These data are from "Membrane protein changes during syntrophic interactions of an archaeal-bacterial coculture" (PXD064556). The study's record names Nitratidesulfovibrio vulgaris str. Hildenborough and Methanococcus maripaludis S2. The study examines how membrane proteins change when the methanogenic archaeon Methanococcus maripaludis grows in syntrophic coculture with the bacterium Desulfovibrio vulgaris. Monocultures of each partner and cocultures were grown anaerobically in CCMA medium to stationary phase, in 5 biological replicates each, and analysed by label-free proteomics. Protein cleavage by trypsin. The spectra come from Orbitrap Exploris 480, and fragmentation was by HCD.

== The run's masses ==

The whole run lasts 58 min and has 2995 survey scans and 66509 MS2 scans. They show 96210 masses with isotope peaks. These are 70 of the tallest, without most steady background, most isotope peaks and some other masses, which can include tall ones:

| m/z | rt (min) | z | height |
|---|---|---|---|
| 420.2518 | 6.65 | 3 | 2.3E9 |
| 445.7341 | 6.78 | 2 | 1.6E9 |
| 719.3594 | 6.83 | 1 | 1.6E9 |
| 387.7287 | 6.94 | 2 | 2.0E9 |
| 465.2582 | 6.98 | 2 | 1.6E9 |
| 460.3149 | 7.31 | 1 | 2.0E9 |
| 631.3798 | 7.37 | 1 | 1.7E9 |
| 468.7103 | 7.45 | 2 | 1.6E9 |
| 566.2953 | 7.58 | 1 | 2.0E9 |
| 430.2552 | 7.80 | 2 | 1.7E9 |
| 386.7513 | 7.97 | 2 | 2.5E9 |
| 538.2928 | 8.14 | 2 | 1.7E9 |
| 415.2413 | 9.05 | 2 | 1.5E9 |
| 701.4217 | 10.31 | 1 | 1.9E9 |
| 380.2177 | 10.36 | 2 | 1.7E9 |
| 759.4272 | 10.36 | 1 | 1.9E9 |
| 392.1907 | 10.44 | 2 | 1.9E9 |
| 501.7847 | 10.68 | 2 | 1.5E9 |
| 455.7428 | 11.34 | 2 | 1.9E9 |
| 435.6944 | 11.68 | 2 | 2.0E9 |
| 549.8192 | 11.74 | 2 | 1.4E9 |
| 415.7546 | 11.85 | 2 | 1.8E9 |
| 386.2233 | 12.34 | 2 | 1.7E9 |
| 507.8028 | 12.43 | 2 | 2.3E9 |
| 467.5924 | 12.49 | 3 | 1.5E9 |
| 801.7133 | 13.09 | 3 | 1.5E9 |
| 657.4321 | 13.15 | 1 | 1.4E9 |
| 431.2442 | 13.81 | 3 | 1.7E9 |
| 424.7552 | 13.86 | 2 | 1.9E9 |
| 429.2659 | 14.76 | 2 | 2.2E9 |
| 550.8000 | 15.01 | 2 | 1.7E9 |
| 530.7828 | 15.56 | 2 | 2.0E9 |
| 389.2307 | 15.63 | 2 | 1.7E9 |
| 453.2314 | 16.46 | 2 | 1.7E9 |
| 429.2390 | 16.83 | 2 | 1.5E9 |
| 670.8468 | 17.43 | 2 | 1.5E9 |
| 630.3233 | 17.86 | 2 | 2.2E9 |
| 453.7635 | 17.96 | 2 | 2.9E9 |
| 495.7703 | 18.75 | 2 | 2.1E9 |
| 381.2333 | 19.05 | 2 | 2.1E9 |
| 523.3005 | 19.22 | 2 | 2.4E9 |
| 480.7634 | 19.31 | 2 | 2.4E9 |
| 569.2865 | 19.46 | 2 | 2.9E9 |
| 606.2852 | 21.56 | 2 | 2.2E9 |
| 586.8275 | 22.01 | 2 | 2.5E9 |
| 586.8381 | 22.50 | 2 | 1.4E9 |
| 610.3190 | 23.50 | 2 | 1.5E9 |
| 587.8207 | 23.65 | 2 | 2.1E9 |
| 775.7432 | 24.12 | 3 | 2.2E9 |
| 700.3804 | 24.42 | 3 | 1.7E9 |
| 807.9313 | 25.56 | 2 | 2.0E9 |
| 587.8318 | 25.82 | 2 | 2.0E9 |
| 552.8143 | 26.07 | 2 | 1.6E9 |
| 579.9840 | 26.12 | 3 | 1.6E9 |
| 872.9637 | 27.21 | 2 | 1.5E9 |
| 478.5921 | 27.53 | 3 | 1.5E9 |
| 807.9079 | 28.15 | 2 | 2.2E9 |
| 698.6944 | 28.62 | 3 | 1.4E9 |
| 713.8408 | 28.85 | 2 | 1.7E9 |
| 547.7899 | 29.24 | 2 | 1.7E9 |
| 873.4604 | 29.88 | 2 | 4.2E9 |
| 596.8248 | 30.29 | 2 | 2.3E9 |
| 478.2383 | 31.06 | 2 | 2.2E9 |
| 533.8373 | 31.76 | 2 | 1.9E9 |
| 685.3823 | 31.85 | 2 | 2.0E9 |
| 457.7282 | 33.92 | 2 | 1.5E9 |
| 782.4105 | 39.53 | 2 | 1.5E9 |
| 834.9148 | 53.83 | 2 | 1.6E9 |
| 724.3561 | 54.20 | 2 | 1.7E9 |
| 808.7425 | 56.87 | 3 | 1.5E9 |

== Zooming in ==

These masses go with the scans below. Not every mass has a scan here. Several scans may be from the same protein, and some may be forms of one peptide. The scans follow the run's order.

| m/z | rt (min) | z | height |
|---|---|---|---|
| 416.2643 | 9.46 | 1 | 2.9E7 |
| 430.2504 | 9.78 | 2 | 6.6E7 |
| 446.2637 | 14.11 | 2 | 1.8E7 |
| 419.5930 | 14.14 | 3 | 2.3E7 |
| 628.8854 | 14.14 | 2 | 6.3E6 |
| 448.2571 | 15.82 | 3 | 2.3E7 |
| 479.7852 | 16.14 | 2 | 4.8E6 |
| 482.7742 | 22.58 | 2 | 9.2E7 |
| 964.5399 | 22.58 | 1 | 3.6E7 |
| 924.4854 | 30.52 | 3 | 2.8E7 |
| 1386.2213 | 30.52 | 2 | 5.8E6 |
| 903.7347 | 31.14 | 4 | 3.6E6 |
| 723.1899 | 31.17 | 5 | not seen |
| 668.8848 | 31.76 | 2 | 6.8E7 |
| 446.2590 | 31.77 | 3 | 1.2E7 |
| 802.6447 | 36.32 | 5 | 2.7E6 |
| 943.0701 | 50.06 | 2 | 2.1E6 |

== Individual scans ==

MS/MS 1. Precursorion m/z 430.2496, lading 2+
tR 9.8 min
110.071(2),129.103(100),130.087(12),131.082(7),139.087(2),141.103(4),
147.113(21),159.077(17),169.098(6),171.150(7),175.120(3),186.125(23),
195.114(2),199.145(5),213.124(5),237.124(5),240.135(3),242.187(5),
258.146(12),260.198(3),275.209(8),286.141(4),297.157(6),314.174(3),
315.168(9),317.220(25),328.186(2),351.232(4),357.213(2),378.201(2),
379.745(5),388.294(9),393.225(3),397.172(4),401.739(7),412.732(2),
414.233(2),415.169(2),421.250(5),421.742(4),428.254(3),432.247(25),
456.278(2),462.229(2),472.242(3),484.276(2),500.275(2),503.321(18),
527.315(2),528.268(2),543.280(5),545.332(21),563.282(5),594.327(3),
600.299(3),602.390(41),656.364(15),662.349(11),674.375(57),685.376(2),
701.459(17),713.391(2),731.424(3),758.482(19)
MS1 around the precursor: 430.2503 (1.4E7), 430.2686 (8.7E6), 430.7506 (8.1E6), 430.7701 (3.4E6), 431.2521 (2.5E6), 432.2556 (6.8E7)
Labelled peaks: y1 +K (147.113); y3 +LG (317.220); y4 +D (432.247); b4 (428.254); b5 +D (543.280); b6 +L (656.364); b7 +G (713.391); y1-H2O (129.103); y1-NH3 (130.087); y2-H2O (186.125); y4-H2O (414.233)
Possible peptides:
1) VAKEDLGK (confidence 95%)
Protein: RNA-binding protein KhpA (khpA, Q72DU1, Nitratidesulfovibrio vulgaris)

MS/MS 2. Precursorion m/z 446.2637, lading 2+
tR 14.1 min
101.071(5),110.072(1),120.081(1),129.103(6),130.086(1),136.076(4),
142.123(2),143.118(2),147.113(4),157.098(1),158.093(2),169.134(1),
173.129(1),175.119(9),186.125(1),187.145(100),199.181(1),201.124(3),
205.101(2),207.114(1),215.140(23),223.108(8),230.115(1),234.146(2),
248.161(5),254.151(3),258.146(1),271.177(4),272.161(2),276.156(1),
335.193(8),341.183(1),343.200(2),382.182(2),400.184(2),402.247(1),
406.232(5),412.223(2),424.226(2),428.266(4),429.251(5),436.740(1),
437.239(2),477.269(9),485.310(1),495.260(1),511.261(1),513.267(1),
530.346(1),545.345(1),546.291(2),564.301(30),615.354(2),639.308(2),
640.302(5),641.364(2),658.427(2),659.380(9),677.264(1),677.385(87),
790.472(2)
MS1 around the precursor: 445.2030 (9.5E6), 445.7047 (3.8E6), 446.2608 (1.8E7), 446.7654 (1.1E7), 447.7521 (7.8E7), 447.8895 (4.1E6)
Labelled peaks: y1 +K (147.113); y2 +T (248.161); y3 +S (335.193); y4 +A (406.232); y5 +A (477.269); y6 +S (564.301); y7 +L (677.385); y8 +I (790.472); b2 +TI (215.140); y1-H2O (129.103); y1-NH3 (130.086); y6-H2O (546.291); y7-H2O (659.380); a2 (187.145); internal LS-CO (173.129); internal LS (201.124); internal SAA (230.115); internal LSA-H2O (254.151); internal LSA (272.161); internal LSAA (343.200)
Possible peptides:
1) TILSAASTK (confidence 99%)
Protein: RNA-binding protein KhpA (khpA, Q72DU1, Nitratidesulfovibrio vulgaris)

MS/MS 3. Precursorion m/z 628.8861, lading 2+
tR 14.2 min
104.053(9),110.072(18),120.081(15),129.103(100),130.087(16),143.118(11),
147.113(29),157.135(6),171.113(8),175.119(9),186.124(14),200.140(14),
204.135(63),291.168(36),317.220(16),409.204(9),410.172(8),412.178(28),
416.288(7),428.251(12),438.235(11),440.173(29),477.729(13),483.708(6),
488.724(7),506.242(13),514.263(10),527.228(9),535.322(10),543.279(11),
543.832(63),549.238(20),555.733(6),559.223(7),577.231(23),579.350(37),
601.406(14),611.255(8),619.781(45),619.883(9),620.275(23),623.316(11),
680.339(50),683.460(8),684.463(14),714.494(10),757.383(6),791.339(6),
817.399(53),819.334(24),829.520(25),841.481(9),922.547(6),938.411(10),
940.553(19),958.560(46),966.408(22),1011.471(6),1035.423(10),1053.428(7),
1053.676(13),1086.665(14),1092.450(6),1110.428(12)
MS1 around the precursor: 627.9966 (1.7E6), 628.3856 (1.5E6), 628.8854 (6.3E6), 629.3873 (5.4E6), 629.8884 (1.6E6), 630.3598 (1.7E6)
Against scan 1, this peptide measures about 397.27 Da heavier. The peaks in common include scan 1's b4, b5, y1 and y3. Moved by the same mass: that scan's y4 to 829.520 (y8 here).
Labelled peaks: y1 +K (147.113); y2 +G (204.135); y3 +I (317.220); y4 +V (416.288); y6 +GK (601.406); y7 +L (714.494); y8 +D (829.520); y9 +E (958.560); y10 +K (1086.665); y10^2 (543.832); y11^2 +A (579.350); b2 +VA (171.113); b4 +KE (428.251); b5 +D (543.279); b8 +LGK (841.481); b9 +V (940.553); y1-H2O (129.103); y1-NH3 (130.087); y2-H2O (186.124); y10-NH3^2 (535.322); b9-H2O (922.547); a2 (143.118); p-H2O^2 (619.883)
Possible peptides:
1) VAKEDLGKVIGK (confidence 99%)
Protein: RNA-binding protein KhpA (khpA, Q72DU1, Nitratidesulfovibrio vulgaris)

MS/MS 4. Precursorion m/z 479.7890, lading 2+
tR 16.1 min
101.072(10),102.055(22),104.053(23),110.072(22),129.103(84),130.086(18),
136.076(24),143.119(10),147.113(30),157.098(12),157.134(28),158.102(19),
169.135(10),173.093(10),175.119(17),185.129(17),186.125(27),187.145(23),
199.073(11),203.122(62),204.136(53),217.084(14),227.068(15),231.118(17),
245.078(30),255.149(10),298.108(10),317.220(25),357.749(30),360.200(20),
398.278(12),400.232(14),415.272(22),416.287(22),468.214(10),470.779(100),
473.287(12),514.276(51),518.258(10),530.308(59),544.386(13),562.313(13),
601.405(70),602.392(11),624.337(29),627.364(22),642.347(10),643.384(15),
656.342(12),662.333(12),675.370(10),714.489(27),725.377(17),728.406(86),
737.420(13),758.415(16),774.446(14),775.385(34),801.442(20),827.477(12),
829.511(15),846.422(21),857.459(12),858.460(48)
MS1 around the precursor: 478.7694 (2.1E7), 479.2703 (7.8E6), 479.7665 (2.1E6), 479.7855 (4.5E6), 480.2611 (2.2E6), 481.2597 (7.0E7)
Compared with scan 3, this peptide measures about 298.19 Da lighter. The peaks in common include that scan's y1, y2, y3, y4, y6, y7 and y8. Shifted by that mass: that scan's b5 to 245.078 (b2 here), b9 to 642.347 (b6 here).
Labelled peaks: y1 +K (147.113); y2 +G (204.136); y3 +I (317.220); y4 +V (416.287); y5 +K (544.386); y6 +G (601.405); y7 +L (714.489); y7^2 (357.749); y8 +D (829.511); b2 +ED (245.078); b6 (642.347); y1-H2O (129.103); y1-NH3 (130.086); y2-H2O (186.125); y4-H2O (398.278); b2-H2O (227.068); b6-H2O (624.337); b7-H2O (737.420); a1 (102.055); a2 (217.084); p-H2O^2 (470.779)
Possible peptides:
1) EDLGKVIGK (confidence 90%)
Protein: RNA-binding protein KhpA (khpA, Q72DU1, Nitratidesulfovibrio vulgaris)
Looks chimeric with: EADLGIAGGR/2 at m/z 479.75, with y1 (175.119); y4 (360.200); y5 (473.287); y6 (530.308); y8 (758.415)

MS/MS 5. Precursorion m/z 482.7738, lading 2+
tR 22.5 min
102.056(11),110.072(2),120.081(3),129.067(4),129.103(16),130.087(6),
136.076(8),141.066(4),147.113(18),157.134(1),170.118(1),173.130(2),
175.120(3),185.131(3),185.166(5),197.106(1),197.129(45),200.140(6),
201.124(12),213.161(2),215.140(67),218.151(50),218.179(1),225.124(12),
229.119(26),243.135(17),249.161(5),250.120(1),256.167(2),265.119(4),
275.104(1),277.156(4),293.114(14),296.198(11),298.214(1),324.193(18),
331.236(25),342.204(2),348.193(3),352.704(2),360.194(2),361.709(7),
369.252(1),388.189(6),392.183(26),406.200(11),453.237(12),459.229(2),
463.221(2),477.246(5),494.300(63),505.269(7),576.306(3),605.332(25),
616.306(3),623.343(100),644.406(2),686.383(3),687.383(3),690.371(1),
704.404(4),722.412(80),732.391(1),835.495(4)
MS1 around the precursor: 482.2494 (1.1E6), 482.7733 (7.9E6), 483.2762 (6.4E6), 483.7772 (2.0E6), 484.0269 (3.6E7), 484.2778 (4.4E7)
Labelled peaks: y1 +K (147.113); y2 +A (218.151); y3 +I (331.236); y4 +Y (494.300); y5 +E (623.343); y6 +V (722.412); y6^2 (361.709); y7 +L (835.495); b2 +EL (243.135); b3 +V (342.204); y1-H2O (129.103); y1-NH3 (130.087); y2-H2O (200.140); y2-NH3 (201.124); y5-H2O (605.332); y6-H2O (704.404); y6-H2O^2 (352.704); b2-H2O (225.124); b3-H2O (324.193); b4-H2O (453.237); b5-H2O (616.306); a1 (102.056); a2 (215.140); internal IA-CO (157.134); internal IA (185.131); internal LV-CO (185.166); internal LV (213.161); internal VE (229.119); internal YI-CO (249.161); internal EY-CO (265.119); internal EY-H2O (275.104); internal YI (277.156); internal EY (293.114); internal YIA (348.193); internal EYI-H2O (388.189); internal VEY (392.183); internal EYI (406.200); internal LVEY (505.269); Y immonium (136.076)
Possible peptides:
1) ELVEYIAK (confidence 99%)
Protein: RNA-binding protein KhpA (khpA, Q72DU1, Nitratidesulfovibrio vulgaris)

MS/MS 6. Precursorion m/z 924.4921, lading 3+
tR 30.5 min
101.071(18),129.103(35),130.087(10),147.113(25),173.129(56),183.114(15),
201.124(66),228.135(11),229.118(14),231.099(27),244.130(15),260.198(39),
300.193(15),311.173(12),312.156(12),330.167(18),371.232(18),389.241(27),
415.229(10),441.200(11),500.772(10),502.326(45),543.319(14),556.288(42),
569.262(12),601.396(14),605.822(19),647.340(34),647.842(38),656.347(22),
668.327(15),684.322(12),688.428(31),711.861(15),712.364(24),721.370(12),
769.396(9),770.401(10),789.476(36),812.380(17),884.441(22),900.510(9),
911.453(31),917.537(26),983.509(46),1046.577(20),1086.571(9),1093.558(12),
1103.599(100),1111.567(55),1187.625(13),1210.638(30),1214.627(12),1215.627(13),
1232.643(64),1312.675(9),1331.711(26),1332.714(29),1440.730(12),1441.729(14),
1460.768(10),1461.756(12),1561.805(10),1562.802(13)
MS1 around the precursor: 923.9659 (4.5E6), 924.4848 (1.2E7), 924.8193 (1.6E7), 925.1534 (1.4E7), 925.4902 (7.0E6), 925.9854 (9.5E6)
Labelled peaks: y1 +K (147.113); y2 +L (260.198); y3 +E (389.241); y4 +L (502.326); y5 +V (601.396); y6 +S (688.428); y7 +T (789.476); y8 +Q (917.537); y9 +E (1046.577); y10 +G (1103.599); y11 +E (1232.643); y12 +V (1331.711); y14 +TE (1561.805); b2 +SL (201.124); b3 +V (300.193); b5 +DK (543.319); b8 +PED (884.441); b9 +V (983.509); b10 +Q (1111.567); b10^2 (556.288); b11 +V (1210.638); b11^2 (605.822); b12^2 +T (656.347); b13 +E (1440.730); b14^2 +V (770.401); y1-H2O (129.103); y1-NH3 (130.087); y3-H2O (371.232); y8-NH3 (900.510); y10-NH3 (1086.571); y11-H2O (1214.627); y11-NH3 (1215.627); b2-H2O (183.114); b10-H2O (1093.558); b12-H2O^2 (647.340); b13-H2O^2 (711.861); a2 (173.129); internal VQ (228.135); internal EV (229.118); internal TE (231.099); internal DK (244.130); internal VTE-H2O (312.156); internal VTE (330.167); internal PEDV (441.200); internal PEDVQ (569.262); internal PEDVQV (668.327); Q immonium (101.071); b12-H2O^2 13C (647.842); b13-H2O^2 13C (712.364); y12 13C (1332.714); b13 13C (1441.729); y14 13C (1562.802)
Possible peptides:
1) SLVDKPEDVQVTEVEGEQTSVLELK (confidence 90%)
Protein: RNA-binding protein KhpA (khpA, Q72DU1, Nitratidesulfovibrio vulgaris)

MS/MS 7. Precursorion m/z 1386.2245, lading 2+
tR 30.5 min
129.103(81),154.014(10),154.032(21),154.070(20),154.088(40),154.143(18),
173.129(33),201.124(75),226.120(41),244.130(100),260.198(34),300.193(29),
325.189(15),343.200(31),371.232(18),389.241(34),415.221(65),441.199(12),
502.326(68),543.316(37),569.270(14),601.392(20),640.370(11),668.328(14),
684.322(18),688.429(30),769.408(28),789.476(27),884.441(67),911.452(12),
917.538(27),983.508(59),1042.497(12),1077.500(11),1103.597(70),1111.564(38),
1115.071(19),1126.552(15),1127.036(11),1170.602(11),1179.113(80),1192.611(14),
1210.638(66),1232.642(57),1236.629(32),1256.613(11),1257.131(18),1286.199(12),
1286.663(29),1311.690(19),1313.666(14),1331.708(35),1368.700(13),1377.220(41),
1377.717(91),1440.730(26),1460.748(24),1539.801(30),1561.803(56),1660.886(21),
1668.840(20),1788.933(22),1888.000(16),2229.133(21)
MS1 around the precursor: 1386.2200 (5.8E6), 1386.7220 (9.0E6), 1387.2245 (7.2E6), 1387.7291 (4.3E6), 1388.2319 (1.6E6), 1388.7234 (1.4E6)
The same neutral mass as scan 6, in a different charge state and at about the same time. The peaks in common include that scan's y5, y6, y7, y8, y10, y11, y12 and y14.
Labelled peaks: y2 +LK (260.198); y3 +E (389.241); y4 +L (502.326); y5 +V (601.392); y6 +S (688.429); y7 +T (789.476); y8 +Q (917.538); y10 +GE (1103.597); y11 +E (1232.642); y12 +V (1331.708); y13 +E (1460.748); y14 +T (1561.803); y15 +V (1660.886); y16 +Q (1788.933); y17 +V (1888.000); y20 +PED (2229.133); y20^2 (1115.071); y21^2 +K (1179.113); y22^2 +D (1236.629); b2 +SL (201.124); b3 +V (300.193); b4 +D (415.221); b5 +K (543.316); b6 +P (640.370); b7 +E (769.408); b8 +D (884.441); b9 +V (983.508); b10 +Q (1111.564); b11 +V (1210.638); b12 +T (1311.690); b13 +E (1440.730); b14 +V (1539.801); b15 +E (1668.840); y1-H2O (129.103); y3-H2O (371.232); y21-NH3^2 (1170.602); b21-H2O^2 (1126.552); a2 (173.129); p-H2O^2 (1377.220); p-NH3^2 (1377.717); internal DK (244.130); internal VDK (343.200); internal PEDV (441.199); internal PEDVQV (668.328)
Possible peptides:
1) SLVDKPEDVQVTEVEGEQTSVLELK (confidence 99%)
Protein: RNA-binding protein KhpA (khpA, Q72DU1, Nitratidesulfovibrio vulgaris)

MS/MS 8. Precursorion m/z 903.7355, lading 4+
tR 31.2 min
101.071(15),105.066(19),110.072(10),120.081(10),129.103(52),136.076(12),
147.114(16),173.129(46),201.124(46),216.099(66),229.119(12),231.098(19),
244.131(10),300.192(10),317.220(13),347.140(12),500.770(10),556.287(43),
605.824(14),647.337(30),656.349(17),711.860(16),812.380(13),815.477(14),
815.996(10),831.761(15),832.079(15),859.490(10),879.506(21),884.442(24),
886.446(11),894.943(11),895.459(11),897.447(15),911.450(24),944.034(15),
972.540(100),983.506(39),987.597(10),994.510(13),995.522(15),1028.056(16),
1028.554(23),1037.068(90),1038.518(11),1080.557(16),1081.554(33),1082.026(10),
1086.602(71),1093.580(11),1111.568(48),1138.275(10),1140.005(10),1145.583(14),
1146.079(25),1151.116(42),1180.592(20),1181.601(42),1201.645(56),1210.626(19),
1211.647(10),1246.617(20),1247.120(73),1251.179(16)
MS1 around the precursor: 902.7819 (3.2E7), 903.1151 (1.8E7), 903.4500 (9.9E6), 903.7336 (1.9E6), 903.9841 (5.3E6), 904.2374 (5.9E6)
Relative to scan 6, the neutral mass is about 840.46 Da heavier. The peaks in common include that scan's b8, b9, b10, b10^2, b11, b11^2, b12^2 and y1.
Labelled peaks: y1 +K (147.114); y3 +LG (317.220); y8 (859.490); y9 +K (987.597); y15^2 (815.477); y16^2 +Q (879.506); y17^2 +E (944.034); y18^2 +G (972.540); y19^2 +E (1037.068); y20^2 +V (1086.602); y21^2 +E (1151.116); y22^2 +T (1201.645); y23^2 +V (1251.179); b2 +SL (201.124); b3 +V (300.192); b8 (884.442); b9 +V (983.506); b10 +Q (1111.568); b10^2 (556.287); b11 +V (1210.626); b11^2 (605.824); b12^2 +T (656.349); y1-H2O (129.103); y19-H2O^2 (1028.056); y19-NH3^2 (1028.554); b12-H2O^2 (647.337); b13-H2O^2 (711.860); a2 (173.129); internal EV (229.119); internal TE (231.098); internal DK (244.131); Q immonium (101.071)
Possible peptides:
1) SLVDKPEDVQVTEVEGEQTSVLELKVAKEDLGK (confidence 99%)
Protein: RNA-binding protein KhpA (khpA, Q72DU1, Nitratidesulfovibrio vulgaris)

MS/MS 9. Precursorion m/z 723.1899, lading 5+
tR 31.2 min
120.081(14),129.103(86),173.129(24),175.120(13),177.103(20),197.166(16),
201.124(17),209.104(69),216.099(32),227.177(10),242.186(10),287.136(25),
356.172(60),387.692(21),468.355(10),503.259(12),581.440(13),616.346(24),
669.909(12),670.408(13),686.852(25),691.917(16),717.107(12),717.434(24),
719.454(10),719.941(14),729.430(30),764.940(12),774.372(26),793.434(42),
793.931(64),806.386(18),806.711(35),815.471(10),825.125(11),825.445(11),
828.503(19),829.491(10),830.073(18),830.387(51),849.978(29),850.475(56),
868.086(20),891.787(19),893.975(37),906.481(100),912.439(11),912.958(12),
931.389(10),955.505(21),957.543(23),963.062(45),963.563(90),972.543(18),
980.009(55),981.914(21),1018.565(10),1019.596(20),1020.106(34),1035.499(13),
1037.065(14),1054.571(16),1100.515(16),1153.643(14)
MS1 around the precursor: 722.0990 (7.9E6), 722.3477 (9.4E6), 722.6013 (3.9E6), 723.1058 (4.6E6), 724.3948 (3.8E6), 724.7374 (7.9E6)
Same neutral mass as scan 8, at another charge and at about the same time. The peaks in common include that scan's b2, y15^2, y18^2 and y19^2.
Labelled peaks: y14^2 (764.940); y15^2 +T (815.471); y18^2 +GEQ (972.543); y19^2 +E (1037.065); b2 +SL (201.124); y1-H2O (129.103); a2 (173.129)
Possible peptides:
1) SLVDKPEDVQVTEVEGEQTSVLELKVAKEDLGK (confidence 60%)
Protein: RNA-binding protein KhpA (khpA, Q72DU1, Nitratidesulfovibrio vulgaris), if the peptide is right
Looks chimeric with: KILLLGSGELGKEVIIEAQR/3 at m/z 722.77, with y1 (175.120); b2 (242.186); b4 (468.355); y4 (503.259); b5 (581.440); y5 (616.346); y6 (729.430); y8 (957.543)

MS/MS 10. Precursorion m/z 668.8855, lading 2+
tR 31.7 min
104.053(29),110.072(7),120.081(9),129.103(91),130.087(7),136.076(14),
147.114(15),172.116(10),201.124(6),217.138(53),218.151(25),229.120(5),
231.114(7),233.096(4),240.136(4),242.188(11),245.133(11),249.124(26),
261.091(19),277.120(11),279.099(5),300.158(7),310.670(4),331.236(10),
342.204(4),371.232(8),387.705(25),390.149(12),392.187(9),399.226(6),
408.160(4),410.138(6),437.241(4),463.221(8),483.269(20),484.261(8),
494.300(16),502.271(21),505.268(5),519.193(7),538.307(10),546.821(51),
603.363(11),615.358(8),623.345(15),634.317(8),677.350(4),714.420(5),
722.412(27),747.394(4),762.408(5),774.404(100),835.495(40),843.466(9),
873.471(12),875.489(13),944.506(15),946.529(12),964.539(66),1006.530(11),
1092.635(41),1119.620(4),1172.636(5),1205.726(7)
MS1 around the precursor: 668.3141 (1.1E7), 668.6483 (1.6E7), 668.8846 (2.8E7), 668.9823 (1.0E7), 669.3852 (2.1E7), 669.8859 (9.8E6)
Compared with scan 5, the neutral mass is about 372.22 Da heavier. Recurring here: scan 5's y1, y2, y3, y4, y5, y6 and y7. Shifted by that mass: that scan's b2 to 615.358 (b5 here), b3 to 714.420 (b6 here).
Labelled peaks: y1 +K (147.114); y2 +A (218.151); y3 +I (331.236); y4 +Y (494.300); y5 +E (623.345); y6 +V (722.412); y7 +L (835.495); y8 +E (964.539); y9 +K (1092.635); y9^2 (546.821); y10 +L (1205.726); y10^2 (603.363); b2 +ML (245.133); b4 +KE (502.271); b5 +L (615.358); b6 +V (714.420); b7 +E (843.466); b8 +Y (1006.530); b9 +I (1119.620); y1-H2O (129.103); y1-NH3 (130.087); y2-NH3 (201.124); y8-H2O (946.529); y9-NH3^2 (538.307); b4-H2O (484.261); b10-H2O (1172.636); a2 (217.138); internal VE (229.120); internal LK (242.188); internal ELV (342.204); internal LKE (371.232); internal LVEY (505.268); M immonium (104.053); Y immonium (136.076)
Possible peptides:
1) MLKELVEYIAK (confidence 99%)
Protein: RNA-binding protein KhpA (khpA, Q72DU1, Nitratidesulfovibrio vulgaris)
Looks chimeric with: EFMEMYDIAVPGHPNPR/3 at m/z 668.31, with b2 (277.120); b3 (408.160); y4 (483.269); y6 (677.350); y7 (774.404); y8 (873.471); y9 (944.506)

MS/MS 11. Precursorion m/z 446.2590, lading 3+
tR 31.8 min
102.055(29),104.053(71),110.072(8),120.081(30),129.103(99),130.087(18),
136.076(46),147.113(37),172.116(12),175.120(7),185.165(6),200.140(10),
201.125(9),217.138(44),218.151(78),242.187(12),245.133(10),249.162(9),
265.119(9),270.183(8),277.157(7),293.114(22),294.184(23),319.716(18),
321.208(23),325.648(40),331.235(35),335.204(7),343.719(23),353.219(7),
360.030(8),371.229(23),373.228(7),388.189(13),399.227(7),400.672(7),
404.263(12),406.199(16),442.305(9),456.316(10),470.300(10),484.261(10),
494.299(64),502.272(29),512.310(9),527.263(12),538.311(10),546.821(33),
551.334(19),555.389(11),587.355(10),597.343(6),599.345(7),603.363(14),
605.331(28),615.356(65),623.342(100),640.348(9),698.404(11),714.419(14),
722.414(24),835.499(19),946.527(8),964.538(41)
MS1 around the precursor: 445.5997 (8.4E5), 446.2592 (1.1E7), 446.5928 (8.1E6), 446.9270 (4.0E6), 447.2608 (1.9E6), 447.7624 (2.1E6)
Same neutral mass as scan 10, at another charge and at about the same time. Shared peaks include scan 10's y3, y4, y5, y6, y7, y8, y9^2 and y10^2.
Labelled peaks: y1 +K (147.113); y2 +A (218.151); y3 +I (331.235); y4 +Y (494.299); y5 +E (623.342); y6 +V (722.414); y7 +L (835.499); y8 +E (964.538); y9^2 +K (546.821); y10^2 +L (603.363); b2 +ML (245.133); b3 +K (373.228); b4 +E (502.272); b5 +L (615.356); b6 +V (714.419); y1-H2O (129.103); y1-NH3 (130.087); y2-H2O (200.140); y2-NH3 (201.125); y5-H2O (605.331); y8-H2O (946.527); y9-NH3^2 (538.311); b4-H2O (484.261); b5-H2O (597.343); a2 (217.138); internal LK (242.187); internal YI-CO (249.162); internal EY-CO (265.119); internal YI (277.157); internal EY (293.114); internal LKE-H2O (353.219); internal LKE (371.229); internal EYI-H2O (388.189); internal EYI (406.199); internal KELV (470.300); E immonium (102.055); M immonium (104.053); Y immonium (136.076)
Possible peptides:
1) MLKELVEYIAK (confidence 99%)
Protein: RNA-binding protein KhpA (khpA, Q72DU1, Nitratidesulfovibrio vulgaris)

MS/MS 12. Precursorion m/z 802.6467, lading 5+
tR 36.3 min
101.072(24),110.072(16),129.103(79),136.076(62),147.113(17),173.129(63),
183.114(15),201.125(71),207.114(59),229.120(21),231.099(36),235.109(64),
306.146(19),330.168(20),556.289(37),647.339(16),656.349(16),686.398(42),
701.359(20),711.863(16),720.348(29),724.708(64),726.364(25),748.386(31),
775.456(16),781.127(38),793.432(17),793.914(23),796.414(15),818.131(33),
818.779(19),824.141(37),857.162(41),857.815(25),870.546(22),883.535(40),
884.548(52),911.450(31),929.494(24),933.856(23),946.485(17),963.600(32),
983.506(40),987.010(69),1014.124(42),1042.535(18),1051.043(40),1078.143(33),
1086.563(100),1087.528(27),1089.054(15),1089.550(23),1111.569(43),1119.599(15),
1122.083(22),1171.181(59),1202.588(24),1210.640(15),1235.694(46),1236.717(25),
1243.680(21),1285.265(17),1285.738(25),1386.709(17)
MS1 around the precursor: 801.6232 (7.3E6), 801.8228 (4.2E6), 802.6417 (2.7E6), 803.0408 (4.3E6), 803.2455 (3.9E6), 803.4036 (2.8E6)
Compared with scan 8, this peptide measures about 397.28 Da heavier. Recurring here: that scan's b2, b9, b10, b10^2, b11, b12^2 and y1. Shifted by that mass, divided by the ion's charge: scan 8's y15^2 to 1014.124 (y19^2 here), y16^2 to 1078.143 (y20^2 here), y18^2 to 1171.181 (y22^2 here), y19^2 to 1235.694 (y23^2 here).
Labelled peaks: y1 +K (147.113); y16^2 (870.546); y18^2 +SV (963.600); y19^2 +T (1014.124); y20^2 +Q (1078.143); y22^2 +GE (1171.181); y22^3 (781.127); y23^2 +E (1235.694); y23^3 (824.141); y24^3 +V (857.162); y26^3 +TE (933.856); b2 +SL (201.125); b9 (983.506); b10 +Q (1111.569); b10^2 (556.289); b11 +V (1210.640); b12^2 +T (656.349); y1-H2O (129.103); b2-H2O (183.114); b12-H2O^2 (647.339); b13-H2O^2 (711.863); a2 (173.129); internal VTE (330.168); Q immonium (101.072)
Possible peptides:
1) SLVDKPEDVQVTEVEGEQTSVLELKVAKEDLGKVIGK (confidence 90%)
Protein: RNA-binding protein KhpA (khpA, Q72DU1, Nitratidesulfovibrio vulgaris)

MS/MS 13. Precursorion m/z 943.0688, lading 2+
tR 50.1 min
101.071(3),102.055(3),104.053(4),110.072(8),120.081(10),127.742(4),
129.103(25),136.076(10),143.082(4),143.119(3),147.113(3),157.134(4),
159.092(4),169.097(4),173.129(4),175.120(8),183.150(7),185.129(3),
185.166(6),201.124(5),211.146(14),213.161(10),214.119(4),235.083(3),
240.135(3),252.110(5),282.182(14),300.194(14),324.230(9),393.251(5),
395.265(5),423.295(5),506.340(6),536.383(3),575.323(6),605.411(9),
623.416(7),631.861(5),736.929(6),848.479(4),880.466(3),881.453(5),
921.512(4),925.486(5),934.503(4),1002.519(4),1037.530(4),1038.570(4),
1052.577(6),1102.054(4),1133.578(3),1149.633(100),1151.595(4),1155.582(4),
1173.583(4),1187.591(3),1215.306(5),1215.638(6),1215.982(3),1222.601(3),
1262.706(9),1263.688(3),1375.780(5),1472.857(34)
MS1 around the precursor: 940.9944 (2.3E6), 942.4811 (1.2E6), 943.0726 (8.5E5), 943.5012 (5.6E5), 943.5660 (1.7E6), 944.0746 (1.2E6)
Labelled peaks: y1 +R (175.120); y8 (848.479); y10 +GF (1052.577); y11 +P (1149.633); y11^2 (575.323); y12 +L (1262.706); y12^2 (631.861); y14 +PL (1472.857); y14^2 (736.929); b2 +VL (213.161); b3 +S (300.194); b6 +LPL (623.416); b3-H2O (282.182); b4-H2O (395.265); b6-H2O (605.411); a2 (185.166); internal AL-CO (157.134); internal LS-CO (173.129); internal LP-CO (183.150); internal AL (185.129); internal LS (201.124); internal LP (211.146); internal LPL (324.230); F immonium (120.081)
Possible peptides:
1) VLSLPLLPGFSTTALISR (confidence 99%)
Protein: D-glycero-beta-D-manno-heptose 1-phosphate adenylyltransferase (DVU_0144, Q72FR9, Nitratidesulfovibrio vulgaris)

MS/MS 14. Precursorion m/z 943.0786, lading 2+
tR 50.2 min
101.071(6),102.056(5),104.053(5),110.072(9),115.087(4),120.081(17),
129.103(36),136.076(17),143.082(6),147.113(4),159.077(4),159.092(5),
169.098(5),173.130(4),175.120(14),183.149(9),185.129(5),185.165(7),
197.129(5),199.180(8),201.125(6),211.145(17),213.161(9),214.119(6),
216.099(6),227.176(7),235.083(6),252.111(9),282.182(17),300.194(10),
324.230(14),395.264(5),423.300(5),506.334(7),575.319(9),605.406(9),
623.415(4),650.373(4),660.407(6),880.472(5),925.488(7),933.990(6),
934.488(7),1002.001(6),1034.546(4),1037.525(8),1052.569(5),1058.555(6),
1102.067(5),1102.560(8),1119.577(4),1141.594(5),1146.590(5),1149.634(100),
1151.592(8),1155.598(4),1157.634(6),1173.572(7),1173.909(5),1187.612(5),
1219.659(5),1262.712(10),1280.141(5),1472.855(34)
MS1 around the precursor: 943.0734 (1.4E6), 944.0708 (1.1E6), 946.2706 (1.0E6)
The same precursor as scan 13 and at about the same time. Recurring here: scan 13's b3, b6, y1, y10, y11, y11^2, y12 and y14.
Labelled peaks: y1 +R (175.120); y6 (660.407); y10 (1052.569); y11 +P (1149.634); y11^2 (575.319); y12 +L (1262.712); y14 +PL (1472.855); b2 +VL (213.161); b3 +S (300.194); b6 +LPL (623.415); b3-H2O (282.182); b4-H2O (395.264); b6-H2O (605.406); a2 (185.165); internal LS-CO (173.130); internal LP-CO (183.149); internal AL (185.129); internal LL-CO (199.180); internal LS (201.125); internal LP (211.145); internal LL (227.176); internal LPL (324.230); F immonium (120.081)
Possible peptides:
1) VLSLPLLPGFSTTALISR (confidence 90%)
Protein: D-glycero-beta-D-manno-heptose 1-phosphate adenylyltransferase (DVU_0144, Q72FR9, Nitratidesulfovibrio vulgaris)

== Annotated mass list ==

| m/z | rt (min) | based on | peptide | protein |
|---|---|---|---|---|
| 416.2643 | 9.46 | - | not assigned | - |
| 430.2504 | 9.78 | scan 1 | VAKEDLGK | khpA |
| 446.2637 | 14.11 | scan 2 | TILSAASTK | khpA |
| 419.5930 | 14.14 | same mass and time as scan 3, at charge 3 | VAKEDLGKVIGK | khpA |
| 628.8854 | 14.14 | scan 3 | VAKEDLGKVIGK | khpA |
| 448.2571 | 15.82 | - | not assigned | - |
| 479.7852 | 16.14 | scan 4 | EDLGKVIGK | khpA |
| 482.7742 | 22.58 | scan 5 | ELVEYIAK | khpA |
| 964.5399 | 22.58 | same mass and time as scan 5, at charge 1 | ELVEYIAK | khpA |
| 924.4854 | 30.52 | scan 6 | SLVDKPEDVQVTEVEGEQTSVLELK | khpA |
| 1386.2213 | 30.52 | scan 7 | SLVDKPEDVQVTEVEGEQTSVLELK | khpA |
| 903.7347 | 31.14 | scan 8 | SLVDKPEDVQVTEVEGEQTSVLELKVAKEDLGK | khpA |
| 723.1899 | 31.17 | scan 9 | SLVDKPEDVQVTEVEGEQTSVLELKVAKEDLGK (uncertain) | khpA, if the peptide is right |
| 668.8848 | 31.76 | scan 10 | MLKELVEYIAK | khpA |
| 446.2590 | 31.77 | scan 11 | MLKELVEYIAK | khpA |
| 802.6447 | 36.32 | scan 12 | SLVDKPEDVQVTEVEGEQTSVLELKVAKEDLGKVIGK | khpA |
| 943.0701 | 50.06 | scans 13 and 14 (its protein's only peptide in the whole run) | VLSLPLLPGFSTTALISR | D-glycero-beta-D-manno-heptose 1-phosphate adenylyltransferase (Q72FR9) (rests on one peptide) |

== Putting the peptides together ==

- Scans 1, 2, 3, 4, 5, 6, 7, 8, 10, 11 and 12: 9 peptides of RNA-binding protein KhpA (khpA, Q72DU1, Nitratidesulfovibrio vulgaris). These scans cover residues 1-48 and 58-66 of its 77 residues. Scan 9 may belong here too.